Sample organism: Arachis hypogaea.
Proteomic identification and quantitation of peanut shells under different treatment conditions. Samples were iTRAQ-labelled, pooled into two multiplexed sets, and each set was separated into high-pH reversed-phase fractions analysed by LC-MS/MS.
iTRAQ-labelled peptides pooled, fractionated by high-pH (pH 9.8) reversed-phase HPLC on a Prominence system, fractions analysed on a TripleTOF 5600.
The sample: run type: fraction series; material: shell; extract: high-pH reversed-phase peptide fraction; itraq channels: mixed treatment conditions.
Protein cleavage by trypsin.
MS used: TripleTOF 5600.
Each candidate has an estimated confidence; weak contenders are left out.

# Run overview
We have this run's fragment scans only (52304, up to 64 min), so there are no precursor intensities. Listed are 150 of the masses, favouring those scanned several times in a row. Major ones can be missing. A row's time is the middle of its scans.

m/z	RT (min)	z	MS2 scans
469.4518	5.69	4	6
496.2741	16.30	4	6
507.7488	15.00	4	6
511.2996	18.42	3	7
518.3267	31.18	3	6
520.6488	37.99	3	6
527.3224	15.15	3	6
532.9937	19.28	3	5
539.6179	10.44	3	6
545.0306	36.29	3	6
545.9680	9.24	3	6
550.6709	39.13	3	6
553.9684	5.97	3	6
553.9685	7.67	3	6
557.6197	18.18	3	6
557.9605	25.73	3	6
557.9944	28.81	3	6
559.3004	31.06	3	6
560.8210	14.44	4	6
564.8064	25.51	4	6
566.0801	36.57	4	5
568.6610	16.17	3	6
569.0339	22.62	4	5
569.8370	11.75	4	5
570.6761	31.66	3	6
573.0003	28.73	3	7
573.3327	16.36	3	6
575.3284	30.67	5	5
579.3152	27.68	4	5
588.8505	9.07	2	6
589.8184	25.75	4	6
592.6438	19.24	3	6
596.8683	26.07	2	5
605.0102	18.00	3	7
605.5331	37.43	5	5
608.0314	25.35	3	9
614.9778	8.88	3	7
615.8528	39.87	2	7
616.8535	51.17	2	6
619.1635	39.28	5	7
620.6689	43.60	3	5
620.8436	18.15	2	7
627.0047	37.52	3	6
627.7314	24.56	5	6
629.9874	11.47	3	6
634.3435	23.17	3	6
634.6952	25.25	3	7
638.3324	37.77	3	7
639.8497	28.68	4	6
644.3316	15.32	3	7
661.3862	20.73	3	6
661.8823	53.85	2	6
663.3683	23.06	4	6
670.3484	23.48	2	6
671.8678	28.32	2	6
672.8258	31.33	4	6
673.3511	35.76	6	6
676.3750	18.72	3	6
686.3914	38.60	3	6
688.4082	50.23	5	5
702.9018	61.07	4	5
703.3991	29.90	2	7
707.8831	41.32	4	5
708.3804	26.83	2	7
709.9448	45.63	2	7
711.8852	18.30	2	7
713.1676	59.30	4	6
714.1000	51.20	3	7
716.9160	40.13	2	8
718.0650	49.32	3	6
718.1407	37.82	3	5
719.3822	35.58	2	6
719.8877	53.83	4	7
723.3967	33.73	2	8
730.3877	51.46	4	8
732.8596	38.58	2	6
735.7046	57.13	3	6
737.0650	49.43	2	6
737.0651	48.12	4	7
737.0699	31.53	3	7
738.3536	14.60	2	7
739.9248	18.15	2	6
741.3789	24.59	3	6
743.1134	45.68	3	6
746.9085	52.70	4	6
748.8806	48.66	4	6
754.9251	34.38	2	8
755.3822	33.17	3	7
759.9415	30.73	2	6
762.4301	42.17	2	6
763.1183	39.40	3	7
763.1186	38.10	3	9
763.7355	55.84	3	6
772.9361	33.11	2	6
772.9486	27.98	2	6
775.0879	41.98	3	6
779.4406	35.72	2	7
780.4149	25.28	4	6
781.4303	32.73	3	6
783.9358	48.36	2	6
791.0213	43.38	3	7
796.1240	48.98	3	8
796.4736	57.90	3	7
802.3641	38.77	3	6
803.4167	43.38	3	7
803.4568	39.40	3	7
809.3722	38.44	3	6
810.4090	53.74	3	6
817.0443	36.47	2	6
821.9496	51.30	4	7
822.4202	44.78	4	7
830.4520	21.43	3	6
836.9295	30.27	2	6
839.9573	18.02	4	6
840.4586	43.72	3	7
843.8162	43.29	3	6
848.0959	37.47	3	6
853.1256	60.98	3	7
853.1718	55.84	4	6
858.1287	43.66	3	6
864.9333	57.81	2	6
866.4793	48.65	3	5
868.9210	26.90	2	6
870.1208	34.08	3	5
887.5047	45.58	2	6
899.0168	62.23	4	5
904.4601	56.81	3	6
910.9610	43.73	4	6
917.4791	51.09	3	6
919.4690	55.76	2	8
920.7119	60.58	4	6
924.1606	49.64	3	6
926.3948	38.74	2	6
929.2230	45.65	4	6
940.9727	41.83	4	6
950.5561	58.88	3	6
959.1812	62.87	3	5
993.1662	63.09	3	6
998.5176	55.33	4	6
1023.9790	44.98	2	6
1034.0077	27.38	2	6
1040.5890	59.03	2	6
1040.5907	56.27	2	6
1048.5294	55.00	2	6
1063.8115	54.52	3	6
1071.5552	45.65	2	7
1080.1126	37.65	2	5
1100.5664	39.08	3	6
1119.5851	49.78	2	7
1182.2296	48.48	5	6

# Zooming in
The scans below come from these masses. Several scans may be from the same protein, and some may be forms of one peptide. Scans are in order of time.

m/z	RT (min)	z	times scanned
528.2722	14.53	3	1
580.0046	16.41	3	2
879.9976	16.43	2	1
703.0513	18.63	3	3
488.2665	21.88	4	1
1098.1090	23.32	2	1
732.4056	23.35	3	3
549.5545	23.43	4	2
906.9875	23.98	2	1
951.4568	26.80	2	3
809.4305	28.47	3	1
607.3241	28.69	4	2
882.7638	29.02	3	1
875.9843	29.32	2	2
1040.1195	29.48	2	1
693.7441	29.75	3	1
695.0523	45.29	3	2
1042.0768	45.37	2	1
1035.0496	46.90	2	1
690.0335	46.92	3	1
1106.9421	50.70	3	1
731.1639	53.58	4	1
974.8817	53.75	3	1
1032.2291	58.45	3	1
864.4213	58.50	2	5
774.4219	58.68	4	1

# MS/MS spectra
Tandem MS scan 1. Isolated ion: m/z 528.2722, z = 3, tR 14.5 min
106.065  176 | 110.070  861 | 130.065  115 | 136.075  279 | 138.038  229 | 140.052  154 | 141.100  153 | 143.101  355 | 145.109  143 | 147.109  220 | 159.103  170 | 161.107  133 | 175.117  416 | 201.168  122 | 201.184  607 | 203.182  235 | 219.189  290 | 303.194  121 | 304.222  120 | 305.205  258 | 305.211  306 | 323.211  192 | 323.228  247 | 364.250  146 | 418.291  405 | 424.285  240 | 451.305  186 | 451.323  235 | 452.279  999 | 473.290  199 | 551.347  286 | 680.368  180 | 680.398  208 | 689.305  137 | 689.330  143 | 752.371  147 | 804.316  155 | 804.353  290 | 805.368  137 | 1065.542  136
Best candidate: [+304.2054]-FVEVDEEQQR [99%]
What each peak is:
b(1): 452.279
y(1): 175.117
whole tag: 305.211
y(6): 804.353
b(2): 551.347
a(1): 424.285
b(3): 680.398
y(5): 689.330

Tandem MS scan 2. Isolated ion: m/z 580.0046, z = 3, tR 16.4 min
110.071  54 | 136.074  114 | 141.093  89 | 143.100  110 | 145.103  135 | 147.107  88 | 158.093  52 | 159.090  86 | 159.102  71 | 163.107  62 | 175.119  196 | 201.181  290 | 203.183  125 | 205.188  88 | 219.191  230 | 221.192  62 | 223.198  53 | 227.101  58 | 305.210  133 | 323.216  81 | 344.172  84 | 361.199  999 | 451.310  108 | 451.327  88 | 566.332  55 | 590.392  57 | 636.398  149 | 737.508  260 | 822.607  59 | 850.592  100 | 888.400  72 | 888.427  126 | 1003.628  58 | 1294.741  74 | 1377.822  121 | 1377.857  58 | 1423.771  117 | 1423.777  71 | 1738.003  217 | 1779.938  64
Best candidate: [+304.2054]-K[+304.2054]LPESVDWR [98%]
What each peak is:
y(2): 361.199
b(1): 737.508
precursor: 1738.003
y(1): 175.119
whole tag: 305.210
y(7): 888.427
b(7): 1377.822
b(2): 850.592
imm(W): 159.090
y(2)-NH3: 344.172
a(2): 822.607
internal PE: 227.101
y(1)-NH3: 158.093

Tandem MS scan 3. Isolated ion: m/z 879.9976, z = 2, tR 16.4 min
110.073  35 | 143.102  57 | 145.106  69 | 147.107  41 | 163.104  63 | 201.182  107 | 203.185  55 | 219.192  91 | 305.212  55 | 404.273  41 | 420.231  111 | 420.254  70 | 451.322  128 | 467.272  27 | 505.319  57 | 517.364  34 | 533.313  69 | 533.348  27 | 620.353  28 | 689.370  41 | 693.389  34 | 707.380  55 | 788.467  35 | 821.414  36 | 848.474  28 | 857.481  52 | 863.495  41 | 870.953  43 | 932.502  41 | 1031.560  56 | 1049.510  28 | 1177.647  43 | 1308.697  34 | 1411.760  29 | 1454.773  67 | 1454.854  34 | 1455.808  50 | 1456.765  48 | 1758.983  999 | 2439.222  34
Best candidate: [+304.2054]-DLSSVGSVQMK[+304.2054] [80%]
What each peak is:
precursor: 1758.983
y(1): 451.322
b(2): 533.313
a(2): 505.319
b(8)-H2O: 1031.560
whole tag: 305.212
b(4): 707.380
b(9): 1177.647
b(4)-H2O: 689.370
b(7)-H2O: 932.502
y(3)-NH3: 693.389
b(10): 1308.697
b(3): 620.353

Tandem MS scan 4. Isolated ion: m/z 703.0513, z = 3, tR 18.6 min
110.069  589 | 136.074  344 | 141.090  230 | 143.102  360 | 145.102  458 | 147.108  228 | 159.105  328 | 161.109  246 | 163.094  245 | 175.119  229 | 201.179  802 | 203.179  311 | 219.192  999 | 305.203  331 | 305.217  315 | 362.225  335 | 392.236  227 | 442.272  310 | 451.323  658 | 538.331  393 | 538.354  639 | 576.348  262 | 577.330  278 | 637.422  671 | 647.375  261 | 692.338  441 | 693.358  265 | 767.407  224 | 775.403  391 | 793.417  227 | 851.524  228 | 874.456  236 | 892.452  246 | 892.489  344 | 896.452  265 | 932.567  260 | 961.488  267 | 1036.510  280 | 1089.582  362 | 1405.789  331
Best candidate: [+304.2054]-SANDTVSGTFSVVSK[+304.2054] [99%]
What each peak is:
y(3): 637.422
y(1): 451.323
y(2): 538.354
b(4): 692.338
b(5)-H2O: 775.403
whole tag: 305.217
b(8): 1036.510
b(3): 577.330
b(7)-H2O: 961.488
b(6): 892.452
b(6)-H2O: 874.456

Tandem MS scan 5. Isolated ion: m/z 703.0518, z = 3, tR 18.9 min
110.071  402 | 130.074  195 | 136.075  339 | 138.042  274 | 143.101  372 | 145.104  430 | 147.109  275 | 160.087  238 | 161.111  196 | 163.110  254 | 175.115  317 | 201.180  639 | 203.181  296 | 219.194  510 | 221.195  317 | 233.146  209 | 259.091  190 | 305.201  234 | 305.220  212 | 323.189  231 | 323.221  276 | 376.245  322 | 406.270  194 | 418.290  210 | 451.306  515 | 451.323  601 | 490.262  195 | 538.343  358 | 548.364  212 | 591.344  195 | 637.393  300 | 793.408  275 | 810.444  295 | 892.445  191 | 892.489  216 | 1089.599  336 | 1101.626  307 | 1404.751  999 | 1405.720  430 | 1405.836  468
Best candidate: [+304.2054]-SANDTVSGTFSVVSK[+304.2054] [60%]
What each peak is:
y(1): 451.323
y(2): 538.343
b(5): 793.408

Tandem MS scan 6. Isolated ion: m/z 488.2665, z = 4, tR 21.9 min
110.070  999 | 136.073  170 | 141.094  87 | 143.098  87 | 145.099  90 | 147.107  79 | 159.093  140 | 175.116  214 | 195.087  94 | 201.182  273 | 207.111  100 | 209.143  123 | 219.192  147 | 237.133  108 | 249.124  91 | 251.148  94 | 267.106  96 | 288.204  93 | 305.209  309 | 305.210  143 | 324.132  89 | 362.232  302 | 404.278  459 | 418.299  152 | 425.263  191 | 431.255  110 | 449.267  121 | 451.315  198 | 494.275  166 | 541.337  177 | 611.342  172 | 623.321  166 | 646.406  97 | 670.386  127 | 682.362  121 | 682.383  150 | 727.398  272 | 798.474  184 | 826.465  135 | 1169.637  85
Best candidate: [+304.2054]-VHEGVVEDVAWHLR [99%]
What each peak is:
imm(H): 110.070
b(1): 404.278
b(4): 727.398
y(1): 175.116
y(3): 425.263
a(5): 798.474
b(2): 541.337
y(4): 611.342
y(5): 682.383
whole tag: 305.210
imm(W): 159.093
b(5): 826.465
b(3): 670.386
internal HE: 267.106
internal HL: 251.148
y(2): 288.204
internal HEG: 324.132

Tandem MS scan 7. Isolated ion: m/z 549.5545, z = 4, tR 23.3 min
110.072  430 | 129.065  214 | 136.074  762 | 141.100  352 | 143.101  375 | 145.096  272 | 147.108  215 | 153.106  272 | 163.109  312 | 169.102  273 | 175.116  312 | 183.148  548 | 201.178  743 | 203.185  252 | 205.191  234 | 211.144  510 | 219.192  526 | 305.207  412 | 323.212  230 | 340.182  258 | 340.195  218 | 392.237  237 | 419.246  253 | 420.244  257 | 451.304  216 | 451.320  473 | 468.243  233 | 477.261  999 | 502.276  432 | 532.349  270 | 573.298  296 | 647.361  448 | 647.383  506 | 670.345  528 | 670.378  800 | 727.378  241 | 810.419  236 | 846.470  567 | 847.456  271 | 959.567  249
Best candidate: [+304.2054]-GDLGAQIPLEQVPAAQQR [90%]
What each peak is:
b(2): 477.261
b(6): 846.470
b(4): 647.361
y(4): 502.276
y(1): 175.116

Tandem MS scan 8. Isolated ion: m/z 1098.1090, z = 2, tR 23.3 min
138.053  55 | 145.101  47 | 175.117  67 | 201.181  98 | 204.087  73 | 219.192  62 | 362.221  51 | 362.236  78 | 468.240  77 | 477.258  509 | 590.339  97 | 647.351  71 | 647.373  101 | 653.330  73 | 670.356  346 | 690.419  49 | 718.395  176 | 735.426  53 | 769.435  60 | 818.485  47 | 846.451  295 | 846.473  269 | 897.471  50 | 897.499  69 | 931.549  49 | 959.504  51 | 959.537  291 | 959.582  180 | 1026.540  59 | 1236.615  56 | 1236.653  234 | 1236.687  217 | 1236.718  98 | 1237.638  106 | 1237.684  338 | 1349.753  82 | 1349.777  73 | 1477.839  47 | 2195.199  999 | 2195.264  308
The same neutral mass as scan 7, in a different charge state and at about the same time. Recurring here: scan 7's b(2), b(4), b(6) and y(1).
Best candidate: [+304.2054]-GDLGAQIPLEQVPAAQQR [99%]
What each peak is:
precursor: 2195.199
b(2): 477.258
y(6): 670.356
b(7): 959.537
b(6): 846.473
y(11): 1236.653
b(5): 718.395
b(4): 647.373
b(3): 590.339
y(12): 1349.753
b(1): 362.236
y(6)-NH3: 653.330
y(8): 897.499
y(1): 175.117
y(7): 769.435
y(9): 1026.540
a(7): 931.549
y(13): 1477.839

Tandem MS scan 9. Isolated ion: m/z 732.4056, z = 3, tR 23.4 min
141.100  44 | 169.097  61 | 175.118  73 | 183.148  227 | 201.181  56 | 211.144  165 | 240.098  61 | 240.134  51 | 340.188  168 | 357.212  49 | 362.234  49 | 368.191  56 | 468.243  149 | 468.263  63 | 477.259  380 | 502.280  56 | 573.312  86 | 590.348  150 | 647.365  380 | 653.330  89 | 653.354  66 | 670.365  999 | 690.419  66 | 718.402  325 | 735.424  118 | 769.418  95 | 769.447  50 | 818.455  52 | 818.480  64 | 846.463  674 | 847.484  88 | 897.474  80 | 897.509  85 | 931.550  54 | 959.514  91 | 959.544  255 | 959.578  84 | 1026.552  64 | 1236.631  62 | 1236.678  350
Same neutral mass as scan 7, at another charge and at about the same time. Recurring here: scan 7's b(2), b(4), b(6), y(1) and y(4).
Best candidate: [+304.2054]-GDLGAQIPLEQVPAAQQR [99%]
What each peak is:
y(6): 670.365
b(6): 846.463
b(2): 477.259
b(4): 647.365
y(11): 1236.678
b(5): 718.402
b(7): 959.544
internal IP-CO: 183.148
internal PLE: 340.188
internal IP: 211.144
b(3): 590.348
internal PLEQ: 468.243
y(7): 769.418
y(6)-NH3: 653.330
y(5): 573.312
y(8): 897.474
y(1): 175.118
y(9): 1026.552
internal PA: 169.097
y(4): 502.280
internal PAAQ: 368.191
a(7): 931.550
internal PAA: 240.134
b(1): 362.234

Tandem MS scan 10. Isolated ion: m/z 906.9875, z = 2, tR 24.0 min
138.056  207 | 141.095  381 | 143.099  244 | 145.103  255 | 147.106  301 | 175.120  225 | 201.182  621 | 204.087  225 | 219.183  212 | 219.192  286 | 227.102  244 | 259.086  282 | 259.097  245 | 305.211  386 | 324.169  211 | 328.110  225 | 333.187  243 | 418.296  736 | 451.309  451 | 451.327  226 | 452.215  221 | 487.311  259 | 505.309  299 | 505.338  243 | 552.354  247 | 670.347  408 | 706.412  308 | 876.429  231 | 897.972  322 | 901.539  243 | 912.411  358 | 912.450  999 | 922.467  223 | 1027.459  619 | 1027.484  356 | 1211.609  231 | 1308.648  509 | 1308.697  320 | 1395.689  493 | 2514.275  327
Best candidate: [+304.2054]-LSPAIN[+0.9840]SYLSEASR [99%]
What each peak is:
y(8): 912.450
b(1): 418.296
y(9): 1027.459
y(12): 1308.648
y(13): 1395.689
precursor-H2O²⁺: 897.972
b(2)-H2O: 487.311
y(3): 333.187
b(2): 505.338
b(6): 901.539
y(11): 1211.609
y(1): 175.120

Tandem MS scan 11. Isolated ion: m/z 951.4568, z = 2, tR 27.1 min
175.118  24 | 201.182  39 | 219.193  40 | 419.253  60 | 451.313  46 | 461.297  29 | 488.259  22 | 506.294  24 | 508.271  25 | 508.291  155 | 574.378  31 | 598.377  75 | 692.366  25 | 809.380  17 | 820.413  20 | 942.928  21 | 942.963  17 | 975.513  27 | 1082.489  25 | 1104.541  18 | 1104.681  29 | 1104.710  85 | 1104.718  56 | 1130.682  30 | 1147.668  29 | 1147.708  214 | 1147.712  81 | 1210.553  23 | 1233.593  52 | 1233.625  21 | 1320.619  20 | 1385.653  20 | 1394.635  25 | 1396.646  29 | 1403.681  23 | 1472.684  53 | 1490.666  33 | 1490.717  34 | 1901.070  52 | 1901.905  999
Best candidate: [+304.2054]-NSWGASWGEDGYIR [99%]
What each peak is:
precursor: 1901.905
y(4): 508.291
b(1): 419.253
y(12): 1396.646
b(3): 692.366
b(10): 1394.635
y(9): 1082.489
y(1): 175.118
b(2): 506.294
y(11): 1210.553
precursor-NH3²⁺: 942.928
b(5): 820.413
y(7): 809.380

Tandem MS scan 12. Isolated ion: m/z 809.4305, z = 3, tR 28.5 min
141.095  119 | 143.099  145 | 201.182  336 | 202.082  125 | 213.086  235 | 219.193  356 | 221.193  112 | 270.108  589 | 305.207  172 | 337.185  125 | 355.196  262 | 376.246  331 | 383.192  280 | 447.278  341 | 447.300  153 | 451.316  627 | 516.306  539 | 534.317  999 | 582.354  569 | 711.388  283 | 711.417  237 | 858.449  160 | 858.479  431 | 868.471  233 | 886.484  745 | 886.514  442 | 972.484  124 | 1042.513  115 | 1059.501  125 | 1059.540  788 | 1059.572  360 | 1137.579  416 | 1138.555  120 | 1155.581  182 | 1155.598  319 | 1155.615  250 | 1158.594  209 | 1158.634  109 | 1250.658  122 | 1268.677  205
Best candidate: [+304.2054]-AASPPGTPDGLVSNFEMK[+304.2054] [99%]
What each peak is:
b(3): 534.317
y(6): 1059.540
b(7): 886.484
y(1): 451.316
internal PDG: 270.108
y(2): 582.354
b(3)-H2O: 516.306
y(4): 858.479
b(10)-H2O: 1137.579
b(2): 447.278
b(1): 376.246
b(10): 1155.598
y(3): 711.388
internal PDGL: 383.192
internal PD: 213.086
b(7)-H2O: 868.471
y(7): 1158.594
b(11): 1268.677
internal SN: 202.082
b(11)-H2O: 1250.658
y(6)-NH3: 1042.513

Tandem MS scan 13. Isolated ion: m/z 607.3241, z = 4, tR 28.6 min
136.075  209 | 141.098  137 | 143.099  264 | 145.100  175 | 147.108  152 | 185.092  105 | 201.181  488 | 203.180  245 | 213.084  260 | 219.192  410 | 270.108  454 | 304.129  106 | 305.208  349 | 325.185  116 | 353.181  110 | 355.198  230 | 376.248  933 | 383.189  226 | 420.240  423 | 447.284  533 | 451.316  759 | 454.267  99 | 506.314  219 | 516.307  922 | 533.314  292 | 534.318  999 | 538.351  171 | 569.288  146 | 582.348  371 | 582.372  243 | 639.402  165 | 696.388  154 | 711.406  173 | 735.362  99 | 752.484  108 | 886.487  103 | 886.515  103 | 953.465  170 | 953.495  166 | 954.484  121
Same neutral mass as scan 12, in a different charge state and at about the same time. Shared peaks include that scan's b(1), b(2), b(3), b(7), y(1) and y(2).
Best candidate: [+304.2054]-AASPPGTPDGLVSNFEMK[+304.2054] [90%]
What each peak is:
b(3): 534.318
b(1): 376.248
b(3)-H2O: 516.307
y(1): 451.316
b(2): 447.284
internal PDG: 270.108
y(2): 582.348
internal PD: 213.084
internal PDGL: 383.189
a(3): 506.314
y(3): 711.406
internal PDGLVS: 569.288
y(5)-H2O: 954.484
internal ASPP: 353.181
internal SP: 185.092
b(7): 886.487

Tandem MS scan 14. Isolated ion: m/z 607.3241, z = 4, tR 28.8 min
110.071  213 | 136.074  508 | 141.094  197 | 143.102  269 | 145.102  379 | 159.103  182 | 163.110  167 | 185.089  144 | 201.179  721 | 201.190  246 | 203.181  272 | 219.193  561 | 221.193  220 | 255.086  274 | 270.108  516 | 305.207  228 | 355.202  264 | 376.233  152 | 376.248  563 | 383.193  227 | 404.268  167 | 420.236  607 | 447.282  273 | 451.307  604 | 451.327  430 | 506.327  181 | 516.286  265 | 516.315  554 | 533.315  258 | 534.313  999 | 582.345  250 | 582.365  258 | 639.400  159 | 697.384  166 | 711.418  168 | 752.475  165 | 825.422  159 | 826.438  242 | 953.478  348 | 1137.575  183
Same precursor as scan 13 and at about the same time. Recurring here: that scan's b(1), b(2) and b(3).
Best candidate: [+304.2054]-AASPPGTPDGLVSNFEMK[+304.2054] [60%]
What each peak is:
b(3): 534.313
b(1): 376.248
b(3)-H2O: 516.315
internal PDG: 270.108
b(2): 447.282
y(2): 582.365
internal PDGL: 383.193
b(10)-H2O: 1137.575
a(3): 506.327

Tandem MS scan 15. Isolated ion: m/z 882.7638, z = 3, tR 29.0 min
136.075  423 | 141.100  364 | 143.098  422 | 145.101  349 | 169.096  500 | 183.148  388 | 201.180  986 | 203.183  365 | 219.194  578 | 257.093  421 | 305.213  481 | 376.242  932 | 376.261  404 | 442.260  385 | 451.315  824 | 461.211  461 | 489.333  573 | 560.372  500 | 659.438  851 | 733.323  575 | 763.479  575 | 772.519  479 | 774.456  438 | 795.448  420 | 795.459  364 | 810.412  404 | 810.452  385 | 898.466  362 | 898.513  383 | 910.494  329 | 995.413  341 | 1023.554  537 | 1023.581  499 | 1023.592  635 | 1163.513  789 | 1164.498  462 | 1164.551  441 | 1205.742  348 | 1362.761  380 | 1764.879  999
Best candidate: [+304.2054]-HVGQSPLPAYEPAFDWENER [90%]
What each peak is:
y(9): 1163.513
b(7): 1023.592
y(5): 733.323
whole tag: 305.213
imm(Y): 136.075
b(5)-H2O: 795.448
y(7): 995.413
b(6): 910.494

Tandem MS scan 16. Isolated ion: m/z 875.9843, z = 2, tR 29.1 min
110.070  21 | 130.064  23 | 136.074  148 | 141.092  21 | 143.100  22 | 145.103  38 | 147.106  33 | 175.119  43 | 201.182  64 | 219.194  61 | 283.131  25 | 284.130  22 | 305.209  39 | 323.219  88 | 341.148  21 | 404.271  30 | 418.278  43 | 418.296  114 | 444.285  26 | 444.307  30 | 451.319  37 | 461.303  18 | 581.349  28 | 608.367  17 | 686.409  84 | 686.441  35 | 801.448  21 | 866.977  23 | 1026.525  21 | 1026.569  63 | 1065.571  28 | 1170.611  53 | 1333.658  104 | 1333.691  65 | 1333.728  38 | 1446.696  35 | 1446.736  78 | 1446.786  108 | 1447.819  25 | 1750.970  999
Best candidate: [+304.2054]-LYGSPQDIEGVIR [99%]
What each peak is:
precursor: 1750.970
imm(Y): 136.074
b(1): 418.296
y(12): 1333.658
y(6): 686.409
b(11)-NH3: 1446.736
y(9): 1026.569
y(11): 1170.611
y(1): 175.119
b(2): 581.349
b(7): 1065.571
y(4): 444.285
precursor-H2O²⁺: 866.977
y(7): 801.448
internal PQD: 341.148

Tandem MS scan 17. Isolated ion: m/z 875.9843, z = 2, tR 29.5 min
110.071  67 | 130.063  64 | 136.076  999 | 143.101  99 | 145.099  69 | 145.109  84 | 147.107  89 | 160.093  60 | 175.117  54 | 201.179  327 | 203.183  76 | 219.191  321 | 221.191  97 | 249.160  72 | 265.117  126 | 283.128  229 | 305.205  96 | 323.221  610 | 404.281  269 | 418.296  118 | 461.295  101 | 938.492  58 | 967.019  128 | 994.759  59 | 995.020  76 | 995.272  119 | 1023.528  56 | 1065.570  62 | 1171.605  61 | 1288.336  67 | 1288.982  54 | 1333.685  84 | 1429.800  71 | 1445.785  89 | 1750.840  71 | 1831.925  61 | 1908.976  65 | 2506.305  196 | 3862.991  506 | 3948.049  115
Same precursor as scan 16 and at about the same time. The peaks in common include that scan's b(1), b(7), y(1) and y(12).
Best candidate: [+304.2054]-LYGSPQDIEGVIR [90%]
What each peak is:
imm(Y): 136.076
b(1): 418.296
b(11)-H2O: 1445.785
y(12): 1333.685
b(7): 1065.570
y(1): 175.117

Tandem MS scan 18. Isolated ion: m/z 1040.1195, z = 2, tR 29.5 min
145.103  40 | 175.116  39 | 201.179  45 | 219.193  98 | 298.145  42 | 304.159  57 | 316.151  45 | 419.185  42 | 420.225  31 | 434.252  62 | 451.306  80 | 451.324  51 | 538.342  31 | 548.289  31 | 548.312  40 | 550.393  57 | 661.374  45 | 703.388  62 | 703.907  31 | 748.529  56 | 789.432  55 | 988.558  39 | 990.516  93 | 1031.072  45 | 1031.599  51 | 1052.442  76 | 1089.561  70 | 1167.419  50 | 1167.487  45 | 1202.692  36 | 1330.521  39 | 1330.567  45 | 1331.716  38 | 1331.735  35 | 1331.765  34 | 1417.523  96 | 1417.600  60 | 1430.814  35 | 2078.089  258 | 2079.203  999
Best candidate: [+304.2054]-ENLQSNVLEVVVK[+304.2054] [99%]
What each peak is:
b(6): 990.516
b(1): 434.252
y(2): 550.393
y(4): 748.529
b(4): 789.432
precursor-NH3²⁺: 1031.599
y(1): 451.324
b(3): 661.374
b(9): 1331.716
b(2): 548.289

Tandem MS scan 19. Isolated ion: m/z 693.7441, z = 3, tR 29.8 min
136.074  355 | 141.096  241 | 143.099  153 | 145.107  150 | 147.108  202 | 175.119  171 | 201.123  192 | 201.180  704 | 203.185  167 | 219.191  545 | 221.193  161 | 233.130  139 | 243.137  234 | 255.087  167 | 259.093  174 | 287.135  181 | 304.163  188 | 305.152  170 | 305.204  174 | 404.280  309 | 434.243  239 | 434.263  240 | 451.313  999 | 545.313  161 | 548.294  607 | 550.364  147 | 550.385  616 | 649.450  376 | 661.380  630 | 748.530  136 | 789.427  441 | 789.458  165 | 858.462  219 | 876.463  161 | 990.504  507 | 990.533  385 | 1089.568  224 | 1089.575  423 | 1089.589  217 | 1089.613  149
The same neutral mass as scan 18, in a different charge state and at about the same time. Recurring here: scan 18's b(1), b(2), b(3), b(4), b(6), y(1), y(2) and y(4).
Best candidate: [+304.2054]-ENLQSNVLEVVVK[+304.2054] [99%]
What each peak is:
y(1): 451.313
b(3): 661.380
y(2): 550.385
b(2): 548.294
b(6): 990.504
b(4): 789.427
y(3): 649.450
b(1): 434.263
b(5)-H2O: 858.462
b(7): 1089.589
b(5): 876.463
y(4): 748.530

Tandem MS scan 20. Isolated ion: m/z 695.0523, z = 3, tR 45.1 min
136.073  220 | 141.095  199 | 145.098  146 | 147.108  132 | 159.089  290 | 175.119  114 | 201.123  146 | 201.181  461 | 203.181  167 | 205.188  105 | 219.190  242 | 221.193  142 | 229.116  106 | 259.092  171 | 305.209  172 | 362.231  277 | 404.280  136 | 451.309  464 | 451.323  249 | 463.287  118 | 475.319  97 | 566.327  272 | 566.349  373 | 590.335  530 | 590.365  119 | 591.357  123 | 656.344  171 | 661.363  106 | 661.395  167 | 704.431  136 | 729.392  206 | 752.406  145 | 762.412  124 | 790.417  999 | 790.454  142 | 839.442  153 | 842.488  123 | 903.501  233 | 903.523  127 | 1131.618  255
Best candidate: [+304.2054]-GLDAELLDLSWN[+0.9840]K[+304.2054] [99%]
What each peak is:
b(5): 790.417
b(3): 590.335
y(2): 566.349
imm(W): 159.089
b(1): 362.231
b(8): 1131.618
y(1): 451.323
b(6): 903.501
whole tag: 305.209
b(4): 661.395
y(4): 839.442
y(3): 752.406
b(2): 475.319

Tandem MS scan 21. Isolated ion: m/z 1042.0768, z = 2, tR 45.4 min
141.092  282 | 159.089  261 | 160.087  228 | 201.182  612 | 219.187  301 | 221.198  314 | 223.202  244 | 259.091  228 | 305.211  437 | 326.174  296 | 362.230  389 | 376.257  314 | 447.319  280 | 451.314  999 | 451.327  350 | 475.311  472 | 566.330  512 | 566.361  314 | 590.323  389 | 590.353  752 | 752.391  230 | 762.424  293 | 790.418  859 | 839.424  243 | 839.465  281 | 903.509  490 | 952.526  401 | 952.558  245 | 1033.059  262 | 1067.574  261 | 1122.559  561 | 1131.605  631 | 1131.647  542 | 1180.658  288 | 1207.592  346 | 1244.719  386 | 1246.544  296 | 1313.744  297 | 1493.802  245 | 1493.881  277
The same neutral mass as scan 20, at another charge and at about the same time. The peaks in common include that scan's b(1), b(2), b(5), b(6), b(8) and y(1).
Best candidate: [+304.2054]-GLDAELLDLSWN[+0.9840]K[+304.2054] [99%]
What each peak is:
y(1): 451.314
b(5): 790.418
b(3): 590.353
b(8): 1131.605
y(2): 566.330
b(6): 903.509
b(2): 475.311
whole tag: 305.211
y(5): 952.526
b(1): 362.230
b(9): 1244.719
b(10)-H2O: 1313.744
a(5): 762.424
y(7): 1180.658
y(4): 839.465
a(2): 447.319
precursor-H2O²⁺: 1033.059
imm(W): 159.089
y(6): 1067.574
y(10): 1493.802

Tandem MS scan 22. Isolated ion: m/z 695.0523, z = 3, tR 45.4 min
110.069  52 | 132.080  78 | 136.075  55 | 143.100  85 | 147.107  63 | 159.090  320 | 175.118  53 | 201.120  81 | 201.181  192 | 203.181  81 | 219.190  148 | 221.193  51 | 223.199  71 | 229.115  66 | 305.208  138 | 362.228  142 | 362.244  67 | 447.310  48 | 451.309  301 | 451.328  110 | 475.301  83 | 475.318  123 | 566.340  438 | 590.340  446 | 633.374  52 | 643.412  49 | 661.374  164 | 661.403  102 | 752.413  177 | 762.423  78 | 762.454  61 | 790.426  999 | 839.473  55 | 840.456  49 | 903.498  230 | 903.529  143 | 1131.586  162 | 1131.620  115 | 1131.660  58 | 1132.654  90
Same precursor as scan 20 and at about the same time. Recurring here: scan 20's b(1), b(2), b(3), b(5), b(6), b(8), y(2) and y(3).
Best candidate: [+304.2054]-GLDAELLDLSWN[+0.9840]K[+304.2054] [99%]
What each peak is:
b(5): 790.426
b(3): 590.340
y(2): 566.340
imm(W): 159.090
y(1): 451.309
b(6): 903.498
y(3): 752.413
b(4): 661.374
b(1): 362.228
whole tag: 305.208
b(2): 475.318
b(8): 1131.620
internal LS: 201.120
a(5): 762.423
internal LD: 229.115
y(4): 839.473

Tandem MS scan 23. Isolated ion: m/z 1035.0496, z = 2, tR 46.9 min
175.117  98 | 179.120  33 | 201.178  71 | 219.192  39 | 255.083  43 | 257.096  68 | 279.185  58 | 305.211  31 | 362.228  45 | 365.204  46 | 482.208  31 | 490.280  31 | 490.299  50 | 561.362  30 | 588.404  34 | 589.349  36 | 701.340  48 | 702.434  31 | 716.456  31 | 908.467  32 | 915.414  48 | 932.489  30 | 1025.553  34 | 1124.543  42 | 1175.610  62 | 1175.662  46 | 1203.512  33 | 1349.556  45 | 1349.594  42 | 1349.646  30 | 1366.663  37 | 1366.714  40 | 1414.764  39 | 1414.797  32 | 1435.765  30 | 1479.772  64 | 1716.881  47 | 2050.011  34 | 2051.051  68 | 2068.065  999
Best candidate: [+304.2054]-GQVLNQTSLWWFER selected as M+1 [75%]
What each peak is:
precursor: 2068.065
y(1): 175.117
b(2): 490.299
b(1): 362.228
y(8): 1124.543
b(10)-NH3: 1414.764
y(10): 1366.663
b(3): 589.349
precursor-H2O²⁺: 1025.553
b(4): 702.434
whole tag: 305.211
y(10)-NH3: 1349.646
a(3): 561.362

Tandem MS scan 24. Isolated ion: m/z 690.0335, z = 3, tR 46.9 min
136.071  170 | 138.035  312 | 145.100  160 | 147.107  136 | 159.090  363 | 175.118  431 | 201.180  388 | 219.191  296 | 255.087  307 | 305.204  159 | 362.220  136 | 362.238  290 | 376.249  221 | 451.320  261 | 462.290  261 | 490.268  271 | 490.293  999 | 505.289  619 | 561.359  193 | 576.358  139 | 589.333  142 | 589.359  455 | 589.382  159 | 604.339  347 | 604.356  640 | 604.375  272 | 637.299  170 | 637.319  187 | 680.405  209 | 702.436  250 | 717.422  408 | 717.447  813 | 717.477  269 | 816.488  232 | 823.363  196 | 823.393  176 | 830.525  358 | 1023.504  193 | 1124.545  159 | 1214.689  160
Best candidate: [+304.2054]-GQVLNQTSLWWFER [99%]
What each peak is:
b(2): 490.293
b(3): 589.359
y(1): 175.118
imm(W): 159.090
b(1): 362.238
a(2): 462.290
b(4): 702.436
b(5): 816.488
a(3): 561.359
y(7): 1023.504
y(4): 637.319
y(5): 823.393
y(8): 1124.545

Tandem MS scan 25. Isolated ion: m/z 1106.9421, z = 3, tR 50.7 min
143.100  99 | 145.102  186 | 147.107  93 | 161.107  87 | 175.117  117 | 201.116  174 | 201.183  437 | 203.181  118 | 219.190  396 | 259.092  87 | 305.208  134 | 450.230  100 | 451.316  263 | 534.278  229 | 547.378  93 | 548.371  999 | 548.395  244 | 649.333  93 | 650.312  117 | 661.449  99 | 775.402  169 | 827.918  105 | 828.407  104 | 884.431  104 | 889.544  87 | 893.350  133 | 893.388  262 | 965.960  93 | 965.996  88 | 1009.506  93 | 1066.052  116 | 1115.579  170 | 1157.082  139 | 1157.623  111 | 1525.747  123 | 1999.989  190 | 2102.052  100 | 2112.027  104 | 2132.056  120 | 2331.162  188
Best candidate: [+304.2054]-NDDEDAK[+304.2054]EELYSLVTVVEIPK[+304.2054] [99%]
What each peak is:
y(2): 548.371
y(1): 451.316
b(5): 893.388
b(2): 534.278
b(12)-H2O: 1999.989
b(15): 2331.162
b(14)²⁺: 1115.579
b(15)-H2O²⁺: 1157.082
whole tag: 305.208
b(8): 1525.747
b(13)²⁺: 1066.052
b(9)²⁺: 827.918
b(10)²⁺: 884.431
y(3): 661.449
b(12)²⁺: 1009.506
b(11)²⁺: 965.960
internal EE: 259.092

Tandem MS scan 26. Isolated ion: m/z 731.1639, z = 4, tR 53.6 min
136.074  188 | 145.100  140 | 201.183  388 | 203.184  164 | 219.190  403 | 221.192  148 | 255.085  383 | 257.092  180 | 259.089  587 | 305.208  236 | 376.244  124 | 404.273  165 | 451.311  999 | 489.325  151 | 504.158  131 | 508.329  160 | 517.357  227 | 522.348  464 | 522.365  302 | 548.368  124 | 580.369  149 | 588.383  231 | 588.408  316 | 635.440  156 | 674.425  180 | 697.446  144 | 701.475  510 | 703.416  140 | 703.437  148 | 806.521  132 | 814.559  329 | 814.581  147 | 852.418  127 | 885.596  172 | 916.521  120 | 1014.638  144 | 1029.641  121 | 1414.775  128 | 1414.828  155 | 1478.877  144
Best candidate: [+304.2054]-VIADVNINVESAEIDTEGLIAK[+304.2054] [90%]
What each peak is:
y(1): 451.311
y(2): 522.348
b(3): 588.408
whole tag: 305.208
b(2): 517.357
b(1): 404.273
y(3): 635.440
b(4): 703.437
b(7): 1029.641
b(6): 916.521

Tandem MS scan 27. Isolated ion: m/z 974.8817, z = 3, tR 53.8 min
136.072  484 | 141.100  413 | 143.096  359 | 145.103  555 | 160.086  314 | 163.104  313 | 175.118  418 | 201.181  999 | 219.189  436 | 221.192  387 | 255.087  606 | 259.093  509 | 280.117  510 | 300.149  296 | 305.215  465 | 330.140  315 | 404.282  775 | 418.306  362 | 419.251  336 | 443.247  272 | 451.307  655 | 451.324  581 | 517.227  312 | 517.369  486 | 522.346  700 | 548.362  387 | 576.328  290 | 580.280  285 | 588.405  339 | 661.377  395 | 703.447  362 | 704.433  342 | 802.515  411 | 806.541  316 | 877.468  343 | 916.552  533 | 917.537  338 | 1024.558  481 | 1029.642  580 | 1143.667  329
Best candidate: [+304.2054]-VIADVNIDVESAEIDTEGLIAK[+304.2054] [45%]; alternatively [+304.2054]-VIADVNINVESAEIDTEGLIAK[+304.2054] selected as M+1 [25%]
The fragments do not clearly separate these candidates.
What each peak is (best match):
b(1): 404.282
y(2): 522.346
y(1): 451.324
b(7): 1029.642
b(6): 916.552
b(2): 517.369
whole tag: 305.215
b(5): 802.515
b(4): 703.447
b(3): 588.405

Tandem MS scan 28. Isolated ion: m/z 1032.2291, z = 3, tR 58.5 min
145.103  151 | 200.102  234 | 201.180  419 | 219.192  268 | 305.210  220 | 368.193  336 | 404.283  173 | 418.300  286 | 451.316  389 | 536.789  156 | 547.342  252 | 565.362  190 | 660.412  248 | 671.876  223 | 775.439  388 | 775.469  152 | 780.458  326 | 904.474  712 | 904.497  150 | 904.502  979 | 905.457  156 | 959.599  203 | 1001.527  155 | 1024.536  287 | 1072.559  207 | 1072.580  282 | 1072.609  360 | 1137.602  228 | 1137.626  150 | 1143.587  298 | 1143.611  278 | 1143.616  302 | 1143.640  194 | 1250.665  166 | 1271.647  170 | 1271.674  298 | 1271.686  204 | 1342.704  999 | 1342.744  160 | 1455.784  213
Best candidate: [+304.2054]-IEIDEPAAQAIEFLILDESQNK[+304.2054] [99%]
What each peak is:
b(10): 1342.704
y(1): 451.316
b(4): 775.439
internal PAAQ: 368.193
y(4): 780.458
b(8): 1143.616
b(9): 1271.674
y(6): 1024.536
b(1): 418.300
b(7): 1072.580
b(2): 547.342
b(3): 660.412
internal AQ: 200.102
y(7): 1137.602
whole tag: 305.210
b(11): 1455.784
y(2): 565.362
y(8): 1250.665
b(6): 1001.527
b(5): 904.497

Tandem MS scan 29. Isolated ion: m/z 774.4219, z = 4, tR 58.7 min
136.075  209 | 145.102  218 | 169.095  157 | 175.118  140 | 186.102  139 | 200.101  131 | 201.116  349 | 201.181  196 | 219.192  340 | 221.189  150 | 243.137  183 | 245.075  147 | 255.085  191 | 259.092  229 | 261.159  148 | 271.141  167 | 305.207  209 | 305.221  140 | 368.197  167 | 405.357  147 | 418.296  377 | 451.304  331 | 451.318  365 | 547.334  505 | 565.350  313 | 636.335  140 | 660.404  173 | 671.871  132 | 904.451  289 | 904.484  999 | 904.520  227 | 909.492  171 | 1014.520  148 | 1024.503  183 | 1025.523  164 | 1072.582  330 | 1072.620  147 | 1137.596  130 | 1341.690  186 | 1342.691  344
Same neutral mass as scan 28, in a different charge state and at about the same time. The peaks in common include that scan's b(2), b(3), b(5), b(7), b(10), y(1), y(2) and y(7).
Best candidate: [+304.2054]-IEIDEPAAQAIEFLILDESQNK[+304.2054] [90%]
What each peak is:
b(5): 904.484
b(2): 547.334
b(1): 418.296
y(1): 451.318
b(10): 1342.691
b(7): 1072.582
y(2): 565.350
whole tag: 305.207
y(6): 1024.503
b(3): 660.404
y(5): 909.492
y(7): 1137.596

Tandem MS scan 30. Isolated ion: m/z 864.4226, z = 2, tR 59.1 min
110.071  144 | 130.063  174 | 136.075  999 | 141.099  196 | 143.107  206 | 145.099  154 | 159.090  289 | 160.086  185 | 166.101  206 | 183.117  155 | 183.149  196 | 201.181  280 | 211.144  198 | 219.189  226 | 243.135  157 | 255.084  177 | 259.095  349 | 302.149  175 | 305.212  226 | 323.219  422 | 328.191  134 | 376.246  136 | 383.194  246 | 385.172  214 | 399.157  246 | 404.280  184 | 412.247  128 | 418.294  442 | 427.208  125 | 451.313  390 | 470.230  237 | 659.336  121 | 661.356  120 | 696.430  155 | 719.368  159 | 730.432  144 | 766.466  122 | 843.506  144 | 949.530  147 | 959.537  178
Best candidate: unknown

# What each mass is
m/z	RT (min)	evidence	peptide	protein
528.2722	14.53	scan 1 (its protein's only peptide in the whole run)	[+304.2054]-FVEVDEEQQR	Small ribosomal subunit protein bS1c (A0A445EMF5) (rests on one peptide)
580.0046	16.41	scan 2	[+304.2054]-K[+304.2054]LPESVDWR	Cysteine proteinase (A0A445CXS3)
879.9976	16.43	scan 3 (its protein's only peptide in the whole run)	[+304.2054]-DLSSVGSVQMK[+304.2054] (uncertain)	Methyltransferase (A0A445EU56), if the peptide is right (rests on one peptide)
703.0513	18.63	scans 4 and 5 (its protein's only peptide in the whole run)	[+304.2054]-SANDTVSGTFSVVSK[+304.2054]	Vesicle transport protein (A0A445ANB9) (rests on one peptide)
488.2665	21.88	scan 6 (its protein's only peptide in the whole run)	[+304.2054]-VHEGVVEDVAWHLR	Histone-binding protein RBBP4-like N-terminal domain-containing protein (A0A445DM15) (rests on one peptide)
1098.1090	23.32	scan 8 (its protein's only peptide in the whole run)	[+304.2054]-GDLGAQIPLEQVPAAQQR	Pyruvate kinase (A0A445BII9) (rests on one peptide)
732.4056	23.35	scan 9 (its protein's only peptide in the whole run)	[+304.2054]-GDLGAQIPLEQVPAAQQR	Pyruvate kinase (A0A445BII9) (rests on one peptide)
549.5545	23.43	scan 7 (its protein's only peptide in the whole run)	[+304.2054]-GDLGAQIPLEQVPAAQQR	Pyruvate kinase (A0A445BII9) (rests on one peptide)
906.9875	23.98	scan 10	[+304.2054]-LSPAIN[+0.9840]SYLSEASR	Guanine nucleotide exchange factor SPIKE 1 (A0A444Z331)
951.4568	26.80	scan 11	[+304.2054]-NSWGASWGEDGYIR	Cysteine proteinase (A0A445CXS3)
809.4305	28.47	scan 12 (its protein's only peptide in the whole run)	[+304.2054]-AASPPGTPDGLVSNFEMK[+304.2054]	GS catalytic domain-containing protein (A0A445E722) (rests on one peptide)
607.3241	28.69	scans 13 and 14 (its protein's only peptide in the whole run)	[+304.2054]-AASPPGTPDGLVSNFEMK[+304.2054]	GS catalytic domain-containing protein (A0A445E722) (rests on one peptide)
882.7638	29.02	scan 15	[+304.2054]-HVGQSPLPAYEPAFDWENER	Guanine nucleotide exchange factor SPIKE 1 (A0A444Z331)
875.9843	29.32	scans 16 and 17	[+304.2054]-LYGSPQDIEGVIR	Uncharacterized protein (A0A444ZVR5)
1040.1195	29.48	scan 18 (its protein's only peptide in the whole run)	[+304.2054]-ENLQSNVLEVVVK[+304.2054]	C2 domain-containing protein (A0A445EJ13) (rests on one peptide)
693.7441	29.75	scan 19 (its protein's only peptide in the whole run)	[+304.2054]-ENLQSNVLEVVVK[+304.2054]	C2 domain-containing protein (A0A445EJ13) (rests on one peptide)
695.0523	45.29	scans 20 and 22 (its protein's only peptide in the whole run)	[+304.2054]-GLDAELLDLSWN[+0.9840]K[+304.2054]	Leucine-rich repeat-containing N-terminal plant-type domain-containing protein (A0A445DM99) (rests on one peptide)
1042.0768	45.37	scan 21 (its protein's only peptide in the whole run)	[+304.2054]-GLDAELLDLSWN[+0.9840]K[+304.2054]	Leucine-rich repeat-containing N-terminal plant-type domain-containing protein (A0A445DM99) (rests on one peptide)
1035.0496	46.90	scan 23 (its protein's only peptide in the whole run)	[+304.2054]-GQVLNQTSLWWFER selected as M+1 (uncertain)	Phosphoribosylaminoimidazole-succinocarboxamide synthase, chloroplastic (A0A445AXK9), if the peptide is right (rests on one peptide)
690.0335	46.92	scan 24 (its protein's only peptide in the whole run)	[+304.2054]-GQVLNQTSLWWFER	Phosphoribosylaminoimidazole-succinocarboxamide synthase, chloroplastic (A0A445AXK9) (rests on one peptide)
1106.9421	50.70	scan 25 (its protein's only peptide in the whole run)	[+304.2054]-NDDEDAK[+304.2054]EELYSLVTVVEIPK[+304.2054]	60S ribosomal protein L31 (A0A444YZH0) (rests on one peptide)
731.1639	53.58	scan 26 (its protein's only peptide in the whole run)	[+304.2054]-VIADVNINVESAEIDTEGLIAK[+304.2054]	ACT domain-containing protein ACR (A0A6B9VCD4) (rests on one peptide)
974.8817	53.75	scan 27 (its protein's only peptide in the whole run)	[+304.2054]-VIADVNIDVESAEIDTEGLIAK[+304.2054] (only a guess)	ACT domain-containing protein ACR (A0A445BEA7), if the peptide is right (rests on one peptide)
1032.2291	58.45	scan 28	[+304.2054]-IEIDEPAAQAIEFLILDESQNK[+304.2054]	Uncharacterized protein (A0A444ZVR5)
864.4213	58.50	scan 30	unknown	-
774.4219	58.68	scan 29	[+304.2054]-IEIDEPAAQAIEFLILDESQNK[+304.2054]	Uncharacterized protein (A0A444ZVR5)

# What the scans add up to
- Scans 2 and 11: 2 peptides of Cysteine proteinase (Ahy_A06g030910, A0A445CXS3). These scans cover residues 138-146 and 319-332 of its 465 residues.
- Scans 10 and 15: 2 peptides of Guanine nucleotide exchange factor SPIKE 1 (Ahy_B05g076306, A0A444Z331). These scans cover residues 211-230 and 1157-1170 of its 1930 residues.
- Scans 16, 17, 28 and 29: 2 peptides of Uncharacterized protein (Ahy_B03g062802, A0A444ZVR5). These scans cover residues 175-196 and 1454-1466 of its 1479 residues.